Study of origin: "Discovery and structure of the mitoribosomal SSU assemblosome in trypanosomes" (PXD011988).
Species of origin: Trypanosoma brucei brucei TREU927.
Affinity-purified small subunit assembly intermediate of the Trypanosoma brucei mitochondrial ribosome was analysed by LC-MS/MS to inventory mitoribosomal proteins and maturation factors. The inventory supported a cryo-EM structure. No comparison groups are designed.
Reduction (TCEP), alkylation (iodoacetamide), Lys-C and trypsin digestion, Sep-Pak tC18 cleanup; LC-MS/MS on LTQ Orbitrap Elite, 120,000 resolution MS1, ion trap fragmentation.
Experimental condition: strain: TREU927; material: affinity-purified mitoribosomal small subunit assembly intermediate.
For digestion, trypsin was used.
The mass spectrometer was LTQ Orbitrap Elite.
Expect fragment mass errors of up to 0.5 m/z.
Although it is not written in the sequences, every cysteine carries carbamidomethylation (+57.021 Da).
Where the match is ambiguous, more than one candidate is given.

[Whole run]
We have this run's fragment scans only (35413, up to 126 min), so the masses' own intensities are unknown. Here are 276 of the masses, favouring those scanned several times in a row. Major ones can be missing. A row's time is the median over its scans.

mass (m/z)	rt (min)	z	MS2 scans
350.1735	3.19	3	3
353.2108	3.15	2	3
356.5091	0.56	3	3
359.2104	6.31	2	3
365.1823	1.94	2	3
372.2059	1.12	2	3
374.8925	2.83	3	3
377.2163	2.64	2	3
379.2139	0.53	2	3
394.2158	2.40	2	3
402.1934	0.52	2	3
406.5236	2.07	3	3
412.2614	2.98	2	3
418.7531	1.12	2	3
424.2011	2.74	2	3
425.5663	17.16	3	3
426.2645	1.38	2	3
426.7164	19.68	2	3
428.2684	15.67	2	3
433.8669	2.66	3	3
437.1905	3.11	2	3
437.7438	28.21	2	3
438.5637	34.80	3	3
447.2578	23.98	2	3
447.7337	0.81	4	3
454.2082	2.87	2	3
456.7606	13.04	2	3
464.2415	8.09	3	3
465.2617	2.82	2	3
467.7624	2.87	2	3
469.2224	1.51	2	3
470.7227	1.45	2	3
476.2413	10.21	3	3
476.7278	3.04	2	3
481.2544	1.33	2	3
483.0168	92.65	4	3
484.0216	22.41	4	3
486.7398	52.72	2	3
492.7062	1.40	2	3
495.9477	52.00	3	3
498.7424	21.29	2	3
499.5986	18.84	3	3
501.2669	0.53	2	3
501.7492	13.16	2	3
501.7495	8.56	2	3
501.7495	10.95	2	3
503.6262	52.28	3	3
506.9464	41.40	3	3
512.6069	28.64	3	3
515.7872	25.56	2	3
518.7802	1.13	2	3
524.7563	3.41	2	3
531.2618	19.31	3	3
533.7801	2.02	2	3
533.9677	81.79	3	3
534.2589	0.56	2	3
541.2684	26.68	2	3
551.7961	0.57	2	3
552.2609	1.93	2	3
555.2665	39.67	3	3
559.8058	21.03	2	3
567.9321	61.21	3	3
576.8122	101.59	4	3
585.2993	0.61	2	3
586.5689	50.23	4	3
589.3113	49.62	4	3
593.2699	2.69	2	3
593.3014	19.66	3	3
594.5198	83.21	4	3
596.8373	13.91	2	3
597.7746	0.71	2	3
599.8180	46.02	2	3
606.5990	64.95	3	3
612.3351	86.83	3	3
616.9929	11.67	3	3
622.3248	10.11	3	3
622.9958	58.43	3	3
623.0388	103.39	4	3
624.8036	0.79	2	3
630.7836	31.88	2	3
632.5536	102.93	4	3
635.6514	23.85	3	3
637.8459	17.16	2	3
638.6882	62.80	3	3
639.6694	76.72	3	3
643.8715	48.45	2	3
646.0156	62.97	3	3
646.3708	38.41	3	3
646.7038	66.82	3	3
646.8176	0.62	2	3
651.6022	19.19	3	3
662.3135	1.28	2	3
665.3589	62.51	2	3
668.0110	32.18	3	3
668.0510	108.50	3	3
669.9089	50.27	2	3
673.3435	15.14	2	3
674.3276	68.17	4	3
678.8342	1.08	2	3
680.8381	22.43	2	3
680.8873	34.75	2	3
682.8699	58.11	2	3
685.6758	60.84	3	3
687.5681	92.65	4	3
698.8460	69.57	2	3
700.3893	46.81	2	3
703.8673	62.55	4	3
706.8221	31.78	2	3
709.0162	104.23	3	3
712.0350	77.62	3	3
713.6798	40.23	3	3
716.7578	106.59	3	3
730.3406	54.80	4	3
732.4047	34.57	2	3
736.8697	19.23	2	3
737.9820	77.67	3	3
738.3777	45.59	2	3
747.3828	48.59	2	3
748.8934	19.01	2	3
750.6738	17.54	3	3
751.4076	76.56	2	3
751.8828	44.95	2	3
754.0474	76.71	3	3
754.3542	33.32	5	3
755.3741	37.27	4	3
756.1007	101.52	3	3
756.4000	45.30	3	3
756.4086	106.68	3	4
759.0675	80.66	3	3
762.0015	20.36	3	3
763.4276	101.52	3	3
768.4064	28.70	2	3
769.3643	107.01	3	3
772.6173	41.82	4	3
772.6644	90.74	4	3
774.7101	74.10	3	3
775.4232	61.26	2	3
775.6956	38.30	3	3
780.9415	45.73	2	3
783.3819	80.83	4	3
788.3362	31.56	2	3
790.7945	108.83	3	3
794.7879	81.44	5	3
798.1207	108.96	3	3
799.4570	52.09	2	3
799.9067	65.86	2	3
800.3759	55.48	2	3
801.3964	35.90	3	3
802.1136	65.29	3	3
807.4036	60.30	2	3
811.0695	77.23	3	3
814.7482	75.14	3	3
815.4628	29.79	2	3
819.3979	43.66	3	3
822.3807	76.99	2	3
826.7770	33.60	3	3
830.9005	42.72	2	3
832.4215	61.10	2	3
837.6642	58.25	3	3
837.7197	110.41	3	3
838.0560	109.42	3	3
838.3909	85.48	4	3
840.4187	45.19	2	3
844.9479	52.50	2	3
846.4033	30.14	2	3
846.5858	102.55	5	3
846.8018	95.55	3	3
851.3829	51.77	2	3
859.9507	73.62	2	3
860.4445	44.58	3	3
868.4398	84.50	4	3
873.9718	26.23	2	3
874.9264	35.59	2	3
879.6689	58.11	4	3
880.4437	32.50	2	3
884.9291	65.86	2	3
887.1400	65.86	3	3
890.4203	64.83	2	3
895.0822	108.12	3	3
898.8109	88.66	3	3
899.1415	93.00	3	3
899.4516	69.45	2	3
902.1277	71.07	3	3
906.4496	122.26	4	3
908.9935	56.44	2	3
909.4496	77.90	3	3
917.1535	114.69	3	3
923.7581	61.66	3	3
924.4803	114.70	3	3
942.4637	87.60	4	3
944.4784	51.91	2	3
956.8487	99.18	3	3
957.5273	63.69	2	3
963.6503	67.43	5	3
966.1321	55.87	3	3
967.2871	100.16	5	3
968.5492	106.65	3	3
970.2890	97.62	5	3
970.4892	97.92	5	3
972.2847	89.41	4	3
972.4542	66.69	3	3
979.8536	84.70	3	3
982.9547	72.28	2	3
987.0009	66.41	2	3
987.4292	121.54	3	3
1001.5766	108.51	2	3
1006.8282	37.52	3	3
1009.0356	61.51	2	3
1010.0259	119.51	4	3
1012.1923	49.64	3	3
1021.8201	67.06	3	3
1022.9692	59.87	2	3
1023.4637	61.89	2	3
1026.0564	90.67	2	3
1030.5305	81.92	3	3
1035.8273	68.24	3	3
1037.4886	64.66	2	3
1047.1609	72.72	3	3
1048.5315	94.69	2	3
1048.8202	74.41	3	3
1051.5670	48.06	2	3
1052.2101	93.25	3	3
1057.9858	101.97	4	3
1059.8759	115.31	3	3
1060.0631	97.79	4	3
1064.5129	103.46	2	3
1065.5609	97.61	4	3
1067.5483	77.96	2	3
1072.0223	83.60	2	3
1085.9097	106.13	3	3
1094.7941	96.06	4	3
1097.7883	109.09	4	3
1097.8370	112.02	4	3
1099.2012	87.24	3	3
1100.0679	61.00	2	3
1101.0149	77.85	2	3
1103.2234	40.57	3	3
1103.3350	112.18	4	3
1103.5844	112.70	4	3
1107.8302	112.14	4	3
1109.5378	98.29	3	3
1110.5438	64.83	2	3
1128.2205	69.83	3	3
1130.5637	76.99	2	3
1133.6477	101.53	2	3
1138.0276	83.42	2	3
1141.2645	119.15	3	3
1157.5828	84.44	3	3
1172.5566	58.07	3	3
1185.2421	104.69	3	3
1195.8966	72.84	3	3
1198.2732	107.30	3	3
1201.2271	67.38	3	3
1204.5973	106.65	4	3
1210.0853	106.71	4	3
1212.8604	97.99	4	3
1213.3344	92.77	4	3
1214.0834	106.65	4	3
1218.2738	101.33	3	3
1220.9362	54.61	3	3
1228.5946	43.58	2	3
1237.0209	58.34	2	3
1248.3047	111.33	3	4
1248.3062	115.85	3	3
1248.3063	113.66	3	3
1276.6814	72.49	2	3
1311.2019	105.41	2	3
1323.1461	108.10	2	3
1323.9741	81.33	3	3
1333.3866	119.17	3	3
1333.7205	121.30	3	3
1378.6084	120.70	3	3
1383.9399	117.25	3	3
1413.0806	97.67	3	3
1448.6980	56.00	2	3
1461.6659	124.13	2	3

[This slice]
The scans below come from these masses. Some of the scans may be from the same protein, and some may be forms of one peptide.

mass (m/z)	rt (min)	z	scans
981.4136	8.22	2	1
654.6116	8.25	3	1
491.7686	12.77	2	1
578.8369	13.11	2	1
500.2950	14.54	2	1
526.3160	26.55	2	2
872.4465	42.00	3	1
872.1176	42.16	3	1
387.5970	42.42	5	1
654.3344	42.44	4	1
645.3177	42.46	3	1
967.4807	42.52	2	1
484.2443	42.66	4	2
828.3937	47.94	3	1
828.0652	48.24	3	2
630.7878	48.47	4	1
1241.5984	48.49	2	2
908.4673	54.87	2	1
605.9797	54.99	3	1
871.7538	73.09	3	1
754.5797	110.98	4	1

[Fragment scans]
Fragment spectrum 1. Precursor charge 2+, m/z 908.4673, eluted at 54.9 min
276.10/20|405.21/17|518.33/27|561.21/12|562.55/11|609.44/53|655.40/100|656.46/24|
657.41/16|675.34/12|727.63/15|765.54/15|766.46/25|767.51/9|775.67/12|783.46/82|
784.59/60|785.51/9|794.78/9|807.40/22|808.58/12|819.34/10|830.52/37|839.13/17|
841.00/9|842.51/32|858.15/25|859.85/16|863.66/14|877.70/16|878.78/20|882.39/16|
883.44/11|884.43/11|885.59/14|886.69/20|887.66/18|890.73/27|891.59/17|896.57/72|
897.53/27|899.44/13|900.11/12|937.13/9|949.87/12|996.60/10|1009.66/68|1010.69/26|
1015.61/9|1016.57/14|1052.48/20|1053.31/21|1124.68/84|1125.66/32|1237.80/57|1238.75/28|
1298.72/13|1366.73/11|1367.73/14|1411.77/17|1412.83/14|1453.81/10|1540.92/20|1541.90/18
Sequence: TFNSEIDLLQHLETR
Reliability: 99%
Competing matches: nothing close
From: REH2-associated factor 1 (H2F1, Q585P3)
Ion assignments:
276.10: y(2) +TR
405.21: y(3) +E
518.33: y(4) +L
655.40: y(5) +H
783.46: y(6) +Q
896.57: y(7) +L
1009.66: y(8) +L
1124.68: y(9) +D
1237.80: y(10) +I
1366.73: y(11) +E
1453.81: y(12) +S
727.63: y(12)^2
858.15: y(14)^2 +FN
807.40: b(7)
1298.72: b(11)
1411.77: b(12) +L
1540.92: b(13) +E
765.54: y(6)-H2O
766.46: y(6)-NH3
561.21: b(5)-H2O
675.34: b(6)-NH3
1015.61: b(9)-H2O
1016.57: b(9)-NH3
899.44: p-H2O^2
656.46: y(5) iso1
767.51: y(6)-NH3 iso1
808.58: b(7) iso1
897.53: y(7) iso1
1010.69: y(8) iso1
1125.66: y(9) iso1
1238.75: y(10) iso1
1412.83: b(12) iso1
1541.90: b(13) iso1

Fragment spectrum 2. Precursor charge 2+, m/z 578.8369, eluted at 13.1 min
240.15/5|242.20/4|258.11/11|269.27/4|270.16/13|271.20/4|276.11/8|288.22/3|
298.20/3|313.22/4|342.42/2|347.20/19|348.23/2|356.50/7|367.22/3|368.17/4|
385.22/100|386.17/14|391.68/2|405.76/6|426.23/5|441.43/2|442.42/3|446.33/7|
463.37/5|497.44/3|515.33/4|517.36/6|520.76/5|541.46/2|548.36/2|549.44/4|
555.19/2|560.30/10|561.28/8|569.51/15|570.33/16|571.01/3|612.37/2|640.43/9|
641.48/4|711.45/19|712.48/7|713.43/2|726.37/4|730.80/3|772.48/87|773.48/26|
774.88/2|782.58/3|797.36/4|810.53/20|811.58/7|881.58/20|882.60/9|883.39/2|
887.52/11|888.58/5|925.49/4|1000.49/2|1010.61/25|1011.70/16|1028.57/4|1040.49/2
Sequence: RLN[Deamidated]GVVAVAEK
Reliability: 99%
Competing matches: nothing close
From: REH2-associated factor 1 (H2F1, Q585P3)
Ion assignments:
276.11: y(2) +EK
347.20: y(3) +A
446.33: y(4) +V
517.36: y(5) +A
772.48: y(8) +GVV
887.52: y(9) +N[Deamidated]
270.16: b(2) +RL
385.22: b(3) +N[Deamidated]
442.42: b(4) +G
541.46: b(5) +V
640.43: b(6) +V
711.45: b(7) +A
810.53: b(8) +V
881.58: b(9) +A
1010.61: b(10) +E
258.11: y(2)-H2O
367.22: b(3)-H2O
368.17: b(3)-NH3
242.20: a(2)
612.37: a(6)
386.17: b(3) iso1
641.48: b(6) iso1
712.48: b(7) iso1
773.48: y(8) iso1
811.58: b(8) iso1
882.60: b(9) iso1
888.58: y(9) iso1
1011.70: b(10) iso1

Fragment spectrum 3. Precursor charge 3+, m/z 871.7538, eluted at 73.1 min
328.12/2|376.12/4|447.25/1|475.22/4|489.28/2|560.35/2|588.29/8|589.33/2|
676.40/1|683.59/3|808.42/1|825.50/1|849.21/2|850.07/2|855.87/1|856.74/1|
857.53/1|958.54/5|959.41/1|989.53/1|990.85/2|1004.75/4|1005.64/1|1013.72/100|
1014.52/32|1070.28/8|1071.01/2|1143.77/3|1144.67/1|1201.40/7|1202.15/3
Sequence: VLDFLPTVLPTGYMCNWCDRR
Reliability: 90%
Competing matches: nothing close
From: REH2-associated factor 1 (H2F1, Q585P3)
Ion assignments:
1013.72: y(16)^2
1070.28: y(17)^2 +L
1143.77: y(18)^2 +F
1201.40: y(19)^2 +D
328.12: b(3) +VLD
475.22: b(4) +F
588.29: b(5) +L
560.35: a(5)
589.33: b(5) iso1

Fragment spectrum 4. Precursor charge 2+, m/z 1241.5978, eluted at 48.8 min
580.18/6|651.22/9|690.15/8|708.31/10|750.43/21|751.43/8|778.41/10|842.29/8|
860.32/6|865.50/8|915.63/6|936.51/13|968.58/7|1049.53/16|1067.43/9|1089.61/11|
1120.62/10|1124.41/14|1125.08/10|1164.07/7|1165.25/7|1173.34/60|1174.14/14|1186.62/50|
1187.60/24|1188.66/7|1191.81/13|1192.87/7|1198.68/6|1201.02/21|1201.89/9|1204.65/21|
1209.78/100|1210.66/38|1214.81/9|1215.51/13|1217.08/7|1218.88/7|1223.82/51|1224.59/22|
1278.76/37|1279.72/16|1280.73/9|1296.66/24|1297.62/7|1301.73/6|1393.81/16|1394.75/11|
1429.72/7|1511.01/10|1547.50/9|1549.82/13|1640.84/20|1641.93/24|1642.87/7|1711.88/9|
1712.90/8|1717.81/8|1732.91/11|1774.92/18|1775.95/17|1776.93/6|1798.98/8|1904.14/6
Sequence: HPDGTAEGPAGVDSAAIADVAQFSAK
Reliability: 99%
Competing matches: nothing close
From: REH2-associated factor 1 (H2F1, Q585P3)
Ion assignments:
580.18: y(5)
651.22: y(6) +A
750.43: y(7) +V
865.50: y(8) +D
936.51: y(9) +A
1049.53: y(10) +I
1120.62: y(11) +A
1191.81: y(12) +A
1278.76: y(13) +S
1393.81: y(14) +D
1549.82: y(16) +GV
1717.81: y(18) +PA
1774.92: y(19) +G
1904.14: y(20) +E
1067.43: y(23)^2 +GTA
1173.34: y(25)^2 +PD
708.31: b(7)
1089.61: b(12)
1204.65: b(13) +D
1732.91: b(19)
1164.07: y(25)-H2O^2
690.15: b(7)-H2O
915.63: b(10)-H2O
1186.62: b(13)-H2O
751.43: y(7) iso1
1187.60: b(13)-H2O iso1
1192.87: y(12) iso1
1279.72: y(13) iso1
1394.75: y(14) iso1
1775.95: y(19) iso1

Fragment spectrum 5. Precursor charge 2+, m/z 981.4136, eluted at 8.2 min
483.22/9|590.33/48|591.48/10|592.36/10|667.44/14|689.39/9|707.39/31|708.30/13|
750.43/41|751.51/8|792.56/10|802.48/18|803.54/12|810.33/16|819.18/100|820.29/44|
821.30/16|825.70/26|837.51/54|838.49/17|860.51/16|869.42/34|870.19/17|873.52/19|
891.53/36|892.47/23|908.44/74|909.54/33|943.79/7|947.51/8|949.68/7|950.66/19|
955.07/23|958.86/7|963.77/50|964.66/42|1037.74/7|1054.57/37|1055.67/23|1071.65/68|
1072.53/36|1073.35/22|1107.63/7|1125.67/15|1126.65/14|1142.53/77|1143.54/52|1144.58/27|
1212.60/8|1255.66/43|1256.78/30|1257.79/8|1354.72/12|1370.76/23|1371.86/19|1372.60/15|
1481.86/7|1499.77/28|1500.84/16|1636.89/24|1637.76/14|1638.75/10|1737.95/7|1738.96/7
Sequence: SHTHEDIAYASCPACSR
Reliability: 99%
Competing matches: nothing close
From: REH2-associated factor 1 (H2F1, Q585P3)
Ion assignments:
590.33: y(5)
750.43: y(6) +C
837.51: y(7) +S
908.44: y(8) +A
1071.65: y(9) +Y
1142.53: y(10) +A
1255.66: y(11) +I
1370.76: y(12) +D
1499.77: y(13) +E
1636.89: y(14) +H
819.18: y(14)^2
1737.95: y(15) +T
869.42: y(15)^2
707.39: b(6)
891.53: b(8) +IA
1054.57: b(9) +Y
1125.67: b(10) +A
1212.60: b(11) +S
1372.60: b(12) +C
1481.86: y(13)-H2O
860.51: y(15)-H2O^2
689.39: b(6)-H2O
802.48: b(7)-H2O
873.52: b(8)-H2O
1107.63: b(10)-H2O
1354.72: b(12)-H2O
792.56: a(7)
591.48: y(5) iso1
708.30: b(6) iso1
751.51: y(6) iso1
803.54: b(7)-H2O iso1
838.49: y(7) iso1
892.47: b(8) iso1
909.54: y(8) iso1
1055.67: b(9) iso1
1072.53: y(9) iso1
1143.54: y(10) iso1
1256.78: y(11) iso1
1371.86: y(12) iso1
1500.84: y(13) iso1
1637.76: y(14) iso1
1738.96: y(15) iso1

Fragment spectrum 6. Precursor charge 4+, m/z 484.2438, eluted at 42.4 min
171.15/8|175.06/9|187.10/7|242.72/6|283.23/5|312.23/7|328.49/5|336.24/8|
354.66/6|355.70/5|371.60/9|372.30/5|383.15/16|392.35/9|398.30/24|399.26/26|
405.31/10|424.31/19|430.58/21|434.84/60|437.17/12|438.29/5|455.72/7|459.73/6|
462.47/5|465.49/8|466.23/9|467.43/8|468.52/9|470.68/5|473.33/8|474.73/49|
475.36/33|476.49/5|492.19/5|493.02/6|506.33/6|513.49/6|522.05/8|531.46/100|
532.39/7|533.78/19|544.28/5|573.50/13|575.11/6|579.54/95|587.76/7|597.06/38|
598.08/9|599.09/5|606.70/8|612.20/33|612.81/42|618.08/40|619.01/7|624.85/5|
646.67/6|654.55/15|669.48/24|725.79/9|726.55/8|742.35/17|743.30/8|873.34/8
Sequence: VVHMCDMLTHLITAHR
Reliability: 99%
Competing matches: nothing close
From: REH2-associated factor 1 (H2F1, Q585P3)
Ion assignments:
175.06: y(1) +R
312.23: y(2) +H
383.15: y(3) +A
424.31: y(7)^2
474.73: y(8)^2 +T
531.46: y(9)^2 +L
398.30: y(10)^3 +M
654.55: y(11)^2 +D
533.78: y(13)^3 +MC
579.54: y(14)^3 +H
336.24: b(3) +VVH
742.35: b(6) +MCD
371.60: b(6)^2
873.34: b(7) +M
437.17: b(7)^2
544.28: b(9)^2 +LT
612.81: b(10)^2 +H
669.48: b(11)^2 +L
171.15: a(2)
597.06: y(10)^2 or y(5)
743.30: b(6) iso1

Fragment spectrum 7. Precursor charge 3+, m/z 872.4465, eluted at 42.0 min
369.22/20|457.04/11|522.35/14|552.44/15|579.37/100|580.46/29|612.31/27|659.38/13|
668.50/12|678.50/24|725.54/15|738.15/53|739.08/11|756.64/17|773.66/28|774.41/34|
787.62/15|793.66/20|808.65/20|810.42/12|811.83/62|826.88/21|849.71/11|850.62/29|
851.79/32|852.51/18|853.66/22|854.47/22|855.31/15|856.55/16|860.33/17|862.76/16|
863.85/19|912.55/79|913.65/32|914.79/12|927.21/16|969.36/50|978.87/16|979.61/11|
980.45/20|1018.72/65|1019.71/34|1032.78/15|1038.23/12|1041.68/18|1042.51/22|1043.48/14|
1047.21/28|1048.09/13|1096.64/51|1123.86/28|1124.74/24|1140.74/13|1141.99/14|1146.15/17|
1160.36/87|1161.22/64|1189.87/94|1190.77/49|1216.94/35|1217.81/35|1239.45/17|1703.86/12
Sequence: HVADVHTDIDLEEVEPHVPLPPR as its M+1 isotope
Reliability: 99%
Competing matches: nothing close
From: REH2-associated factor 1 (H2F1, Q585P3)
Ion assignments:
369.22: y(3) +PPR
579.37: y(5) +PL
678.50: y(6) +V
912.55: y(8) +PH
457.04: y(8)^2
1041.68: y(9) +E
1140.74: y(10) +V
756.64: y(13)^2 +LEE
978.87: y(17)^2
1047.21: y(18)^2 +H
1096.64: y(19)^2 +V
1189.87: y(21)^2 +AD
793.66: y(21)^3
1239.45: y(22)^2 +V
522.35: b(5)
659.38: b(6) +H
552.44: b(10)^2
738.15: b(13)^2 +LEE
787.62: b(14)^2 +V
851.79: b(15)^2 +E
969.36: b(17)^2 +PH
1018.72: b(18)^2 +V
1123.86: b(20)^2 +PL
1038.23: y(18)-H2O^2
580.46: y(5) iso1
913.65: y(8) iso1

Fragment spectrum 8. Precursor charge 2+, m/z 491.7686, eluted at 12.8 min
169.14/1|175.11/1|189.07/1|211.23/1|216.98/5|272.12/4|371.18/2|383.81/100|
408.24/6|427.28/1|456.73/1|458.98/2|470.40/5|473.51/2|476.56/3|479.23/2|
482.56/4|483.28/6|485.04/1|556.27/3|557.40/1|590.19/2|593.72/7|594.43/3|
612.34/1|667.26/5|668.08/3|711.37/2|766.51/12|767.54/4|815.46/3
Sequence: SEPINAVPR
Reliability: 99%
Competing matches: nothing close
From: REH2-associated factor 1 (H2F1, Q585P3)
Ion assignments:
175.11: y(1) +R
272.12: y(2) +P
371.18: y(3) +V
556.27: y(5) +NA
766.51: y(7) +PI
383.81: y(7)^2
216.98: b(2) +SE
711.37: b(7)
189.07: a(2)
557.40: y(5) iso1
767.54: y(7) iso1

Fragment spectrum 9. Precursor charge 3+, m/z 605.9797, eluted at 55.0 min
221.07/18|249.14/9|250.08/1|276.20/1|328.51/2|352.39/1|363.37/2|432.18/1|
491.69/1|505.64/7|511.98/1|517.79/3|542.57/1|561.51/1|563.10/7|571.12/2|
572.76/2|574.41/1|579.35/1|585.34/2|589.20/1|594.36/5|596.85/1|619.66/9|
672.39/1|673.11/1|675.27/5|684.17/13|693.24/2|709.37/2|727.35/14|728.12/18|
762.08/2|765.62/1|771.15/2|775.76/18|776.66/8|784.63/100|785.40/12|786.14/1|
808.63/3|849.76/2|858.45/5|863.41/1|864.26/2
Sequence: TFNSEIDLLQHLETR
Reliability: 99%
Competing matches: nothing close
From: REH2-associated factor 1 (H2F1, Q585P3)
Ion assignments:
505.64: y(8)^2
563.10: y(9)^2 +D
619.66: y(10)^2 +I
684.17: y(11)^2 +E
727.35: y(12)^2 +S
784.63: y(13)^2 +N
249.14: b(2) +TF
762.08: b(13)-H2O^2
221.07: a(2)
775.76: y(13)-H2O^2 or y(13)-NH3^2

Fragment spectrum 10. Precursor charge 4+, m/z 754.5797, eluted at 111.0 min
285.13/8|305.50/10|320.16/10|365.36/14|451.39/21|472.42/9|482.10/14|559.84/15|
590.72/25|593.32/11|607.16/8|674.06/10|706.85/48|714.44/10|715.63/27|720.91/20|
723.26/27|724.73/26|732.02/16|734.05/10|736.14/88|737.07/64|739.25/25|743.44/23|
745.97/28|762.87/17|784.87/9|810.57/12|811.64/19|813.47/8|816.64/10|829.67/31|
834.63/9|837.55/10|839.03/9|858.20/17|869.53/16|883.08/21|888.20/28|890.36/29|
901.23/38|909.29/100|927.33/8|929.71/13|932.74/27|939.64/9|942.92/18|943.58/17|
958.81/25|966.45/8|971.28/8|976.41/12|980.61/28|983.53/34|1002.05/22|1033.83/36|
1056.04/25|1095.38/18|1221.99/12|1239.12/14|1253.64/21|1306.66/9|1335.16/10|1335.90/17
Sequence: unidentified

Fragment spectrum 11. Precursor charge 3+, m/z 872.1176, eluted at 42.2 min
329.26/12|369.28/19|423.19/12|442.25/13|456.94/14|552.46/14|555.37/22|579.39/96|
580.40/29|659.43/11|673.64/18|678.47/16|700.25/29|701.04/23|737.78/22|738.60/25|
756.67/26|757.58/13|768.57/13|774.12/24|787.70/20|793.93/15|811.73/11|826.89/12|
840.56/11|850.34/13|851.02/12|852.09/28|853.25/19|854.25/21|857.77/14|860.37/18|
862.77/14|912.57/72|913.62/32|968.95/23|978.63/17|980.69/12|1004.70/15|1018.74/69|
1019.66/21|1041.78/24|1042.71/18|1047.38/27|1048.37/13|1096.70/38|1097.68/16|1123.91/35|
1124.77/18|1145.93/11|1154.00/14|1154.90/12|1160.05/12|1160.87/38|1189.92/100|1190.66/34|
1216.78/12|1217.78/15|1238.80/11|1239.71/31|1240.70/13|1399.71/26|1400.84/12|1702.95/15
Sequence: HVADVHTDIDLEEVEPHVPLPPR
Reliability: 90%
Competing matches: nothing close
From: REH2-associated factor 1 (H2F1, Q585P3)
Ion assignments:
369.28: y(3) +PPR
579.39: y(5) +PL
678.47: y(6) +V
912.57: y(8) +PH
456.94: y(8)^2
1041.78: y(9) +E
700.25: y(12)^2 +EEV
756.67: y(13)^2 +L
978.63: y(17)^2
1047.38: y(18)^2 +H
1096.70: y(19)^2 +V
1154.00: y(20)^2 +D
1189.92: y(21)^2 +A
423.19: b(4)
659.43: b(6) +VH
552.46: b(10)^2
1216.78: b(11) +L
673.64: b(12)^2 +E
737.78: b(13)^2 +E
1702.95: b(15) +VE
852.09: b(15)^2
968.95: b(17)^2 +PH
1018.74: b(18)^2 +V
1123.91: b(20)^2 +PL
580.40: y(5) iso1
913.62: y(8) iso1
1042.71: y(9) iso1

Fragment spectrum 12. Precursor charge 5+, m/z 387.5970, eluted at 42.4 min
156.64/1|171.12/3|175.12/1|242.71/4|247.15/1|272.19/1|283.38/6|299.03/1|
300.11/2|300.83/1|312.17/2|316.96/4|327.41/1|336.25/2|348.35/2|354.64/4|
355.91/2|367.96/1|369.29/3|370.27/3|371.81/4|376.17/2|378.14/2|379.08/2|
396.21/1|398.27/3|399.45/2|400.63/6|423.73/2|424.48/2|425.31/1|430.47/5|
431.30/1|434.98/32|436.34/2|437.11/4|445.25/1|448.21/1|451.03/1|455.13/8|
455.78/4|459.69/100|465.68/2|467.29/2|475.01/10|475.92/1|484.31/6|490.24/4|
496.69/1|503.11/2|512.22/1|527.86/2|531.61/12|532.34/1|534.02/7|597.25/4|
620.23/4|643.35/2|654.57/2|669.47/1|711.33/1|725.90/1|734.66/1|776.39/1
Same neutral mass as scan 6, in a different charge state and at about the same time. Shared peaks include that scan's b(6)^2, y(8)^2 and y(9)^2.
Sequence: VVHMCDMLTHLITAHR
Reliability: 99%
Competing matches: nothing close
From: REH2-associated factor 1 (H2F1, Q585P3)
Ion assignments:
484.31: y(4)
242.71: y(4)^2
597.25: y(5) +I
355.91: y(6)^2 +L
475.01: y(8)^2 +TH
531.61: y(9)^2 +L
467.29: b(4)
371.81: b(6)^2 +CD
171.12: a(2)

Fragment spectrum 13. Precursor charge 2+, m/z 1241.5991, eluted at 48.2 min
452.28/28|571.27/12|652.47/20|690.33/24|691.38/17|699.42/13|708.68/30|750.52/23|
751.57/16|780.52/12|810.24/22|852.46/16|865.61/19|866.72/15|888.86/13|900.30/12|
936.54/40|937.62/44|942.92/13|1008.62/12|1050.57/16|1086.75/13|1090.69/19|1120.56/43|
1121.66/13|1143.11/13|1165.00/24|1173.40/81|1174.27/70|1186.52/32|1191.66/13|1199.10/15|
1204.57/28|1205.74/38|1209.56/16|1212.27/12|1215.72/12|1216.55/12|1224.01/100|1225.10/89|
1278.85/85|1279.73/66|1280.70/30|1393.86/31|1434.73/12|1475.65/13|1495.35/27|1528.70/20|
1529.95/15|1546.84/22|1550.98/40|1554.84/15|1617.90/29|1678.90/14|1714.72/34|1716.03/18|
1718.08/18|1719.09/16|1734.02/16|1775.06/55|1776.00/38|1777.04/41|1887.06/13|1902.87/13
Same precursor as scan 4. Recurring here: that scan's y(9), y(11), y(12), y(13), y(14), y(18), y(19) and y(25)^2.
Sequence: HPDGTAEGPAGVDSAAIADVAQFSAK
Reliability: 90%
Competing matches: nothing close
From: REH2-associated factor 1 (H2F1, Q585P3)
Ion assignments:
452.28: y(4)
750.52: y(7) +VAQ
865.61: y(8) +D
936.54: y(9) +A
1120.56: y(11) +AI
1191.66: y(12) +A
1278.85: y(13) +S
1393.86: y(14) +D
1718.08: y(18)
1775.06: y(19) +G
1173.40: y(25)^2
1204.57: b(13)
1546.84: b(17)
1617.90: b(18) +A
1902.87: b(21) +DVA
1887.06: y(20)-NH3
690.33: b(7)-H2O
1528.70: b(17)-H2O
708.68: b(7) or b(16)-H2O^2
1121.66: y(11) iso1
1279.73: y(13) iso1
1719.09: y(18) iso1
1776.00: y(19) iso1

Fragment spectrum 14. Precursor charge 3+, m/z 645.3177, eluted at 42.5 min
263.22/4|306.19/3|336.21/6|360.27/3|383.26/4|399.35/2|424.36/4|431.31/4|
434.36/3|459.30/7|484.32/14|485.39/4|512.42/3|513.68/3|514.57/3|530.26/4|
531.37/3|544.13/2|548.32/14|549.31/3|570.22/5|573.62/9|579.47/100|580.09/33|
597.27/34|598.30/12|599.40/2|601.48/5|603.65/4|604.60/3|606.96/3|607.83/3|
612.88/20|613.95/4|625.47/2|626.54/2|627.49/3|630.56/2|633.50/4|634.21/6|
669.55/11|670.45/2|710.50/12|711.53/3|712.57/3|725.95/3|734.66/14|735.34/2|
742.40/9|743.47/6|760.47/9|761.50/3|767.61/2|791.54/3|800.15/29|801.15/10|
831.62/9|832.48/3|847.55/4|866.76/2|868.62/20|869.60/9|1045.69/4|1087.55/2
The same neutral mass as scan 6, in a different charge state and at about the same time. Shared peaks include that scan's b(3), b(6), b(10)^2, b(11)^2, y(3) and y(14)^3.
Sequence: VVHMCDMLTHLITAHR
Reliability: 90%
Competing matches: nothing close
From: REH2-associated factor 1 (H2F1, Q585P3)
Ion assignments:
383.26: y(3) +AHR
484.32: y(4) +T
710.50: y(6) +LI
847.55: y(7) +H
734.66: y(12)^2
800.15: y(13)^2 +M
868.62: y(14)^2 +H
579.47: y(14)^3
336.21: b(3) +VVH
742.40: b(6) +MCD
1087.55: b(9) +MLT
612.88: b(10)^2 +H
669.55: b(11)^2 +L
573.62: y(14)-H2O^3 or y(14)-NH3^3
597.27: y(5) or y(10)^2
485.39: y(4) iso1
711.53: y(6) iso1

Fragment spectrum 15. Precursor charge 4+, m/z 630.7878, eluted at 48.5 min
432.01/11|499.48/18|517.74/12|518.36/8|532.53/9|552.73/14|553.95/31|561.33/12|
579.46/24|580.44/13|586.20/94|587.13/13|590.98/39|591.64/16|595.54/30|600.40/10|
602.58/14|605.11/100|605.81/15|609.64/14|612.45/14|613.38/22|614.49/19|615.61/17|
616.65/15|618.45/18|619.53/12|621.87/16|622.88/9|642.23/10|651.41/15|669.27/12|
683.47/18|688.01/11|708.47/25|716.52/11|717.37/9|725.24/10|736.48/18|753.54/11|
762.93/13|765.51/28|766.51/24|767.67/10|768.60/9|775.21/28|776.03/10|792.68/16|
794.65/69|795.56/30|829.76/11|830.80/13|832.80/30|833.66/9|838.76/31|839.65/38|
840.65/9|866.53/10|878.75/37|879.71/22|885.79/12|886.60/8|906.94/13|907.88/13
Sequence: HPDGTAEGPAGVDSAAIADVAQFSAK with a calcium ion in place of two protons (+37.947 Da) (unlocalised)
Reliability: 40%
Competing matches: something unlisted (60%)
From: REH2-associated factor 1 (H2F1, Q585P3), if the peptide is right
Ion assignments:
651.41: y(6)
716.52: y(14)^2
794.65: y(16)^2 +GV
878.75: y(18)^2 +PA
579.46: b(6)
708.47: b(7) +E
765.51: b(8) +G
432.01: b(9)^2 +P
621.87: b(13)^2
736.48: b(16)^2 +SAA

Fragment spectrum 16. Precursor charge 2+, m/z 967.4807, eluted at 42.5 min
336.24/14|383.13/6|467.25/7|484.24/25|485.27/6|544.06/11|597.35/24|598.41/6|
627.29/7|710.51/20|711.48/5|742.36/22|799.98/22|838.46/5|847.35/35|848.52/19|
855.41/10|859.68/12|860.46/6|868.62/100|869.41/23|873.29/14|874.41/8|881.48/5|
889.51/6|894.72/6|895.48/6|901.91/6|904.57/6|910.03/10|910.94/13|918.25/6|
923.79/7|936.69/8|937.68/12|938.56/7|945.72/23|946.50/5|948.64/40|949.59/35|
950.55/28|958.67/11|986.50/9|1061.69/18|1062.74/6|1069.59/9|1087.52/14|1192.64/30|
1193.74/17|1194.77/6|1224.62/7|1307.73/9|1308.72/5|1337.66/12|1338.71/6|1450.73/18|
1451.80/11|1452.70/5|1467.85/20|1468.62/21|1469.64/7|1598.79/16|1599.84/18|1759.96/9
Same neutral mass as scan 6, in a different charge state and at about the same time. Shared peaks include that scan's b(3), b(6), b(7) and y(3).
Sequence: VVHMCDMLTHLITAHR
Reliability: 99%
Competing matches: nothing close
From: REH2-associated factor 1 (H2F1, Q585P3)
Ion assignments:
383.13: y(3) +AHR
484.24: y(4) +T
597.35: y(5) +I
710.51: y(6) +L
847.35: y(7) +H
948.64: y(8) +T
1061.69: y(9) +L
1192.64: y(10) +M
1307.73: y(11) +D
1467.85: y(12) +C
1598.79: y(13) +M
799.98: y(13)^2
868.62: y(14)^2 +H
918.25: y(15)^2 +V
336.24: b(3) +VVH
627.29: b(5) +MC
742.36: b(6) +D
873.29: b(7) +M
986.50: b(8) +L
1087.52: b(9) +T
1224.62: b(10) +H
1337.66: b(11) +L
1450.73: b(12) +I
1759.96: b(15) +TAH
859.68: y(14)-H2O^2
855.41: b(7)-H2O
1069.59: b(9)-H2O
958.67: p-H2O^2
485.27: y(4) iso1
598.41: y(5) iso1
711.48: y(6) iso1
848.52: y(7) iso1
874.41: b(7) iso1
1062.74: y(9) iso1
1193.74: y(10) iso1
1308.72: y(11) iso1
1338.71: b(11) iso1
1451.80: b(12) iso1
1599.84: y(13) iso1

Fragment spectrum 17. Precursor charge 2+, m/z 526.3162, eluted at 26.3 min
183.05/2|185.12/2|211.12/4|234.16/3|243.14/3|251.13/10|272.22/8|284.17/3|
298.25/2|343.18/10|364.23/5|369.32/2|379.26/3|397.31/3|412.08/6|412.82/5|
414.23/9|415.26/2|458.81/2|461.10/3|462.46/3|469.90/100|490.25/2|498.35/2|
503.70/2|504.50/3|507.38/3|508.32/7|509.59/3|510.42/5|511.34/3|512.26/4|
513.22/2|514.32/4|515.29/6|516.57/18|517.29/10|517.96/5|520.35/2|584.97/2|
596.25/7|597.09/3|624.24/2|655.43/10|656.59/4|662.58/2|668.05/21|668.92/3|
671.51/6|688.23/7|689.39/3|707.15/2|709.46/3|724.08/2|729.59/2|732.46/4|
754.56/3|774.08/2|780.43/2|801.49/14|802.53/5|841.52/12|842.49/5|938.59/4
Sequence: IPSVQLAAPR
Reliability: 99%
Competing matches: nothing close
From: REH2-associated factor 1 (H2F1, Q585P3)
Ion assignments:
272.22: y(2) +PR
343.18: y(3) +A
414.23: y(4) +A
655.43: y(6) +QL
754.56: y(7) +V
841.52: y(8) +S
938.59: y(9) +P
469.90: y(9)^2
211.12: b(2) +IP
298.25: b(3) +S
397.31: b(4) +V
709.46: b(7) +QLA
780.43: b(8) +A
510.42: y(5)-NH3
379.26: b(4)-H2O
507.38: b(5)-H2O
508.32: b(5)-NH3
517.29: p-H2O^2
415.26: y(4) iso1
656.59: y(6) iso1
842.49: y(8) iso1

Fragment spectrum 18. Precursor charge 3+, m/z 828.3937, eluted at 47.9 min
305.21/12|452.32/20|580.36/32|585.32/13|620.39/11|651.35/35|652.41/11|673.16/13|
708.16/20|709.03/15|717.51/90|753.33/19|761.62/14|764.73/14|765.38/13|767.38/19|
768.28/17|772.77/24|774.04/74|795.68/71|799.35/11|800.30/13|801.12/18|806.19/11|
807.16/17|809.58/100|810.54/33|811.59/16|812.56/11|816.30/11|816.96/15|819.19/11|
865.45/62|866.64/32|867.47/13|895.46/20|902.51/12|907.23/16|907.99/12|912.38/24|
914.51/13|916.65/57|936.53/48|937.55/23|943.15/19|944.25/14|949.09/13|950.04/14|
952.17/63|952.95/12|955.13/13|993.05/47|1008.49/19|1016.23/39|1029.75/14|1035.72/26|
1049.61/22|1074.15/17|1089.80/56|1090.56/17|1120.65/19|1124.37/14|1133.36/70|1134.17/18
Sequence: unidentified

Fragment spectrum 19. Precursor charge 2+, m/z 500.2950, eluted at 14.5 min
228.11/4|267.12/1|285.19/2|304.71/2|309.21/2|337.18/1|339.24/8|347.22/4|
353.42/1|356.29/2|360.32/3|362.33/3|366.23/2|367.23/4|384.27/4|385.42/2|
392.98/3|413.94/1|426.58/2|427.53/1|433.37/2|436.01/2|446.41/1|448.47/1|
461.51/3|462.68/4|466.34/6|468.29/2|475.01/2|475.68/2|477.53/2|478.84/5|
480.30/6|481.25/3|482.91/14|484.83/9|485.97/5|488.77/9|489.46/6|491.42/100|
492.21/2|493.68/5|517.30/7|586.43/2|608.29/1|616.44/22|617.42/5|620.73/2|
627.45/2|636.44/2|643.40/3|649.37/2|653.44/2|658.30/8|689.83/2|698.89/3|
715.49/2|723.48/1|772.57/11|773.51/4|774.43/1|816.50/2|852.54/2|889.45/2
Compared with scan 2, this peptide measures about 157.08 Da lighter. Recurring here: scan 2's y(3), y(5) and y(8). Moved by the same mass: scan 2's b(3) to 228.11 (b(2) here), b(4) to 285.19 (b(3) here), b(5) to 384.27 (b(4) here).
Sequence: LNGVVAVAEK
Reliability: 99%
Competing matches: nothing close
From: REH2-associated factor 1 (H2F1, Q585P3)
Ion assignments:
347.22: y(3) +AEK
517.30: y(5) +AV
616.44: y(6) +V
772.57: y(8) +GV
228.11: b(2) +LN
285.19: b(3) +G
384.27: b(4) +V
367.23: b(4)-NH3
466.34: b(5)-NH3
636.44: b(7)-NH3
491.42: p-H2O^2
617.42: y(6) iso1
773.51: y(8) iso1

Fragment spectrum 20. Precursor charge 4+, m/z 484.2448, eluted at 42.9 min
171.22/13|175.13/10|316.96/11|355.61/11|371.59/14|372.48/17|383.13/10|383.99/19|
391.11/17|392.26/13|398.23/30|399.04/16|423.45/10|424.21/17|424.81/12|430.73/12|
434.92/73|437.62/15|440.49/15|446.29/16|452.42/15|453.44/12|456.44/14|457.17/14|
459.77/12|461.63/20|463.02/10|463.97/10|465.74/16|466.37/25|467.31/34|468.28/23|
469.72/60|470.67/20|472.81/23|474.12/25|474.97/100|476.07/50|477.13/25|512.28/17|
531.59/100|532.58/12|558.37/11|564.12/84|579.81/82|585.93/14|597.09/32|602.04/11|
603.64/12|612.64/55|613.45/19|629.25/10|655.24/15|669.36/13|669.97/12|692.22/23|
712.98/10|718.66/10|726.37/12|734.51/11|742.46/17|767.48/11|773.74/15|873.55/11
The same neutral mass as scan 12, at another charge. Shared peaks include that scan's b(4), y(8)^2 and y(9)^2.
Sequence: VVHMCDMLTHLITAHR
Reliability: 99%
Competing matches: nothing close
From: REH2-associated factor 1 (H2F1, Q585P3)
Ion assignments:
175.13: y(1) +R
383.13: y(3) +AH
474.97: y(8)^2
531.59: y(9)^2 +L
597.09: y(10)^2 +M
734.51: y(12)^2 +CD
467.31: b(4)
742.46: b(6) +CD
669.36: b(11)^2
171.22: a(2)
612.64: y(15)^3 or b(10)^2

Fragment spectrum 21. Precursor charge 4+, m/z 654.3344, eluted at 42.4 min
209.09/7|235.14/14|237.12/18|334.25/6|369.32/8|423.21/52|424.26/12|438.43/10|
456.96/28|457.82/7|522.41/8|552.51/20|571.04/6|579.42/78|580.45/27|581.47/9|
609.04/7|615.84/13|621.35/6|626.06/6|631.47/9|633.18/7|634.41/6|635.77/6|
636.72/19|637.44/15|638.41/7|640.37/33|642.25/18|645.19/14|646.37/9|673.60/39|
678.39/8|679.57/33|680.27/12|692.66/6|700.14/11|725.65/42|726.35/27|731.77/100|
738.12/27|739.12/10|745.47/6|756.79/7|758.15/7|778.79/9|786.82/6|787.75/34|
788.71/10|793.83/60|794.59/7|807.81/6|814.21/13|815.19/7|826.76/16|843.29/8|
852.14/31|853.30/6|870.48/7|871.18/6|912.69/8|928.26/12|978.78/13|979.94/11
The same neutral mass as scan 11, at another charge and at about the same time. The peaks in common include that scan's b(15)^2, y(3), y(5), y(6), y(8), y(8)^2, y(12)^2 and y(17)^2.
Sequence: HVADVHTDIDLEEVEPHVPLPPR
Reliability: 99%
Competing matches: nothing close
From: REH2-associated factor 1 (H2F1, Q585P3)
Ion assignments:
369.32: y(3) +PPR
579.42: y(5) +PL
678.39: y(6) +V
912.69: y(8) +PH
456.96: y(8)^2
571.04: y(10)^2 +VE
700.14: y(12)^2 +EE
870.48: y(15)^2 +IDL
928.26: y(16)^2 +D
978.78: y(17)^2 +T
731.77: y(19)^3 +VH
793.83: y(21)^3 +AD
826.76: y(22)^3 +V
237.12: b(2) +HV
423.21: b(4) +AD
522.41: b(5) +V
438.43: b(8)^2 +HTD
552.51: b(10)^2 +ID
609.04: b(11)^2 +L
673.60: b(12)^2 +E
738.12: b(13)^2 +E
787.75: b(14)^2 +V
852.14: b(15)^2 +E
679.57: b(18)^3 +PHV
209.09: a(2)
814.21: y(14)^2 or b(22)^3
424.26: b(4) iso1
580.45: y(5) iso1

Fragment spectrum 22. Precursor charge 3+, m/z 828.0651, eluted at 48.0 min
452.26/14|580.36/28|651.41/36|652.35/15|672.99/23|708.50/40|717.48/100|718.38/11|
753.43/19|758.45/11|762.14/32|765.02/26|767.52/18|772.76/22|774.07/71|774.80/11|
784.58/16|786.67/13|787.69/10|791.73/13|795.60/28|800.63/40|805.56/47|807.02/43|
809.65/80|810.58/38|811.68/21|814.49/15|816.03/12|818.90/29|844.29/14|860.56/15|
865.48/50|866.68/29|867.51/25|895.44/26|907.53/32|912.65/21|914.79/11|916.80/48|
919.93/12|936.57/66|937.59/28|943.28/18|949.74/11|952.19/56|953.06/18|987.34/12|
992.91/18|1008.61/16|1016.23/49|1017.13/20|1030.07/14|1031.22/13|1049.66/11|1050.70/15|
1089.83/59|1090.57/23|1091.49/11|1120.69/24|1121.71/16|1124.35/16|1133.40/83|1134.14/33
Same neutral mass as scan 4, at another charge. Recurring here: scan 4's y(5), y(6), y(8), y(9), y(10) and y(11).
Sequence: HPDGTAEGPAGVDSAAIADVAQFSAK
Reliability: 99%
Competing matches: nothing close
From: REH2-associated factor 1 (H2F1, Q585P3)
Ion assignments:
452.26: y(4)
580.36: y(5) +Q
651.41: y(6) +A
865.48: y(8) +DV
936.57: y(9) +A
1049.66: y(10) +I
1120.69: y(11) +A
717.48: b(16)^2
774.07: b(17)^2 +I
809.65: b(18)^2 +A
916.80: b(20)^2 +DV
952.19: b(21)^2 +A
1016.23: b(22)^2 +Q
1089.83: b(23)^2 +F
1133.40: b(24)^2 +S
672.99: b(15)-H2O^2
765.02: b(17)-H2O^2
800.63: b(18)-H2O^2
708.50: b(16)-H2O^2 or b(7)
652.35: y(6) iso1
866.68: y(8) iso1
937.59: y(9) iso1
1121.71: y(11) iso1

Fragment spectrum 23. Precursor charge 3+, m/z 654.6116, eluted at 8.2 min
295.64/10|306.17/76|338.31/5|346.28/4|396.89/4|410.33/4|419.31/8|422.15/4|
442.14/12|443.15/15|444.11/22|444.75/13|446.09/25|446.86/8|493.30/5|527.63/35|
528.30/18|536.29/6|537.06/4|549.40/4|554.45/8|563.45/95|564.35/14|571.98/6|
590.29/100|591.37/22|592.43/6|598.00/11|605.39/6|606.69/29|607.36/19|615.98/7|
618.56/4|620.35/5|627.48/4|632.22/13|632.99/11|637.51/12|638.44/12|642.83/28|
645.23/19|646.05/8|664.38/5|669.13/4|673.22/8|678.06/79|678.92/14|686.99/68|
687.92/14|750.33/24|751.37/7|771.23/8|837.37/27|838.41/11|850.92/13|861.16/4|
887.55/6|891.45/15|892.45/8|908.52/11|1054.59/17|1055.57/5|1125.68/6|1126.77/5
Same neutral mass as scan 5, in a different charge state and at about the same time. The peaks in common include that scan's b(8), b(9), y(5), y(6), y(7) and y(8).
Sequence: SHTHEDIAYASCPACSR
Reliability: 99%
Competing matches: nothing close
From: REH2-associated factor 1 (H2F1, Q585P3)
Ion assignments:
422.15: y(3) +CSR
493.30: y(4) +A
590.29: y(5) +P
295.64: y(5)^2
750.33: y(6) +C
837.37: y(7) +S
419.31: y(7)^2
908.52: y(8) +A
536.29: y(9)^2 +Y
571.98: y(10)^2 +A
891.45: b(8)
1054.59: b(9) +Y
527.63: b(9)^2
563.45: b(10)^2 +A
606.69: b(11)^2 +S
686.99: b(12)^2 +C
850.92: b(15)^2 +PAC
598.00: b(11)-H2O^2
678.06: b(12)-H2O^2
591.37: y(5) iso1
751.37: y(6) iso1
838.41: y(7) iso1
892.45: b(8) iso1
1055.57: b(9) iso1

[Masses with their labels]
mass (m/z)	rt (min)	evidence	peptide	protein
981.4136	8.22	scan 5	SHTHEDIAYASCPACSR	H2F1
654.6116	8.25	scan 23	SHTHEDIAYASCPACSR	H2F1
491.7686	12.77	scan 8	SEPINAVPR	H2F1
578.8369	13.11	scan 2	RLN[Deamidated]GVVAVAEK	H2F1
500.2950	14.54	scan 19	LNGVVAVAEK	H2F1
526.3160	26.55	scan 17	IPSVQLAAPR	H2F1
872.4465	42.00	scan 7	HVADVHTDIDLEEVEPHVPLPPR as its M+1 isotope	H2F1
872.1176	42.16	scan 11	HVADVHTDIDLEEVEPHVPLPPR	H2F1
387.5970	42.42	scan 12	VVHMCDMLTHLITAHR	H2F1
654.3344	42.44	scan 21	HVADVHTDIDLEEVEPHVPLPPR	H2F1
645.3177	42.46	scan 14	VVHMCDMLTHLITAHR	H2F1
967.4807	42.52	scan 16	VVHMCDMLTHLITAHR	H2F1
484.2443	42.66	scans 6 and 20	VVHMCDMLTHLITAHR	H2F1
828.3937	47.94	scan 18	no label	-
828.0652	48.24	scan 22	HPDGTAEGPAGVDSAAIADVAQFSAK	H2F1
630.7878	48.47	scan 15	HPDGTAEGPAGVDSAAIADVAQFSAK with a calcium ion in place of two protons (+37.947 Da) (unlocalised) (only a guess)	H2F1, if the peptide is right
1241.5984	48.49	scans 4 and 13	HPDGTAEGPAGVDSAAIADVAQFSAK	H2F1
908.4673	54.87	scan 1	TFNSEIDLLQHLETR	H2F1
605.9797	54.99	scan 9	TFNSEIDLLQHLETR	H2F1
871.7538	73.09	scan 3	VLDFLPTVLPTGYMCNWCDRR	H2F1
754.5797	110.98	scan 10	no label	-

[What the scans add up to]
- Scans 1, 2, 3, 4, 5, 6, 7, 8, 9, 11, 12, 13, 14, 16, 17, 19, 20, 21, 22 and 23: 10 peptides of REH2-associated factor 1 (H2F1, Q585P3). These scans cover residues 29-71, 109-129, 142-164, 182-201 and 234-274 of its 524 residues. Scan 15 may belong here too.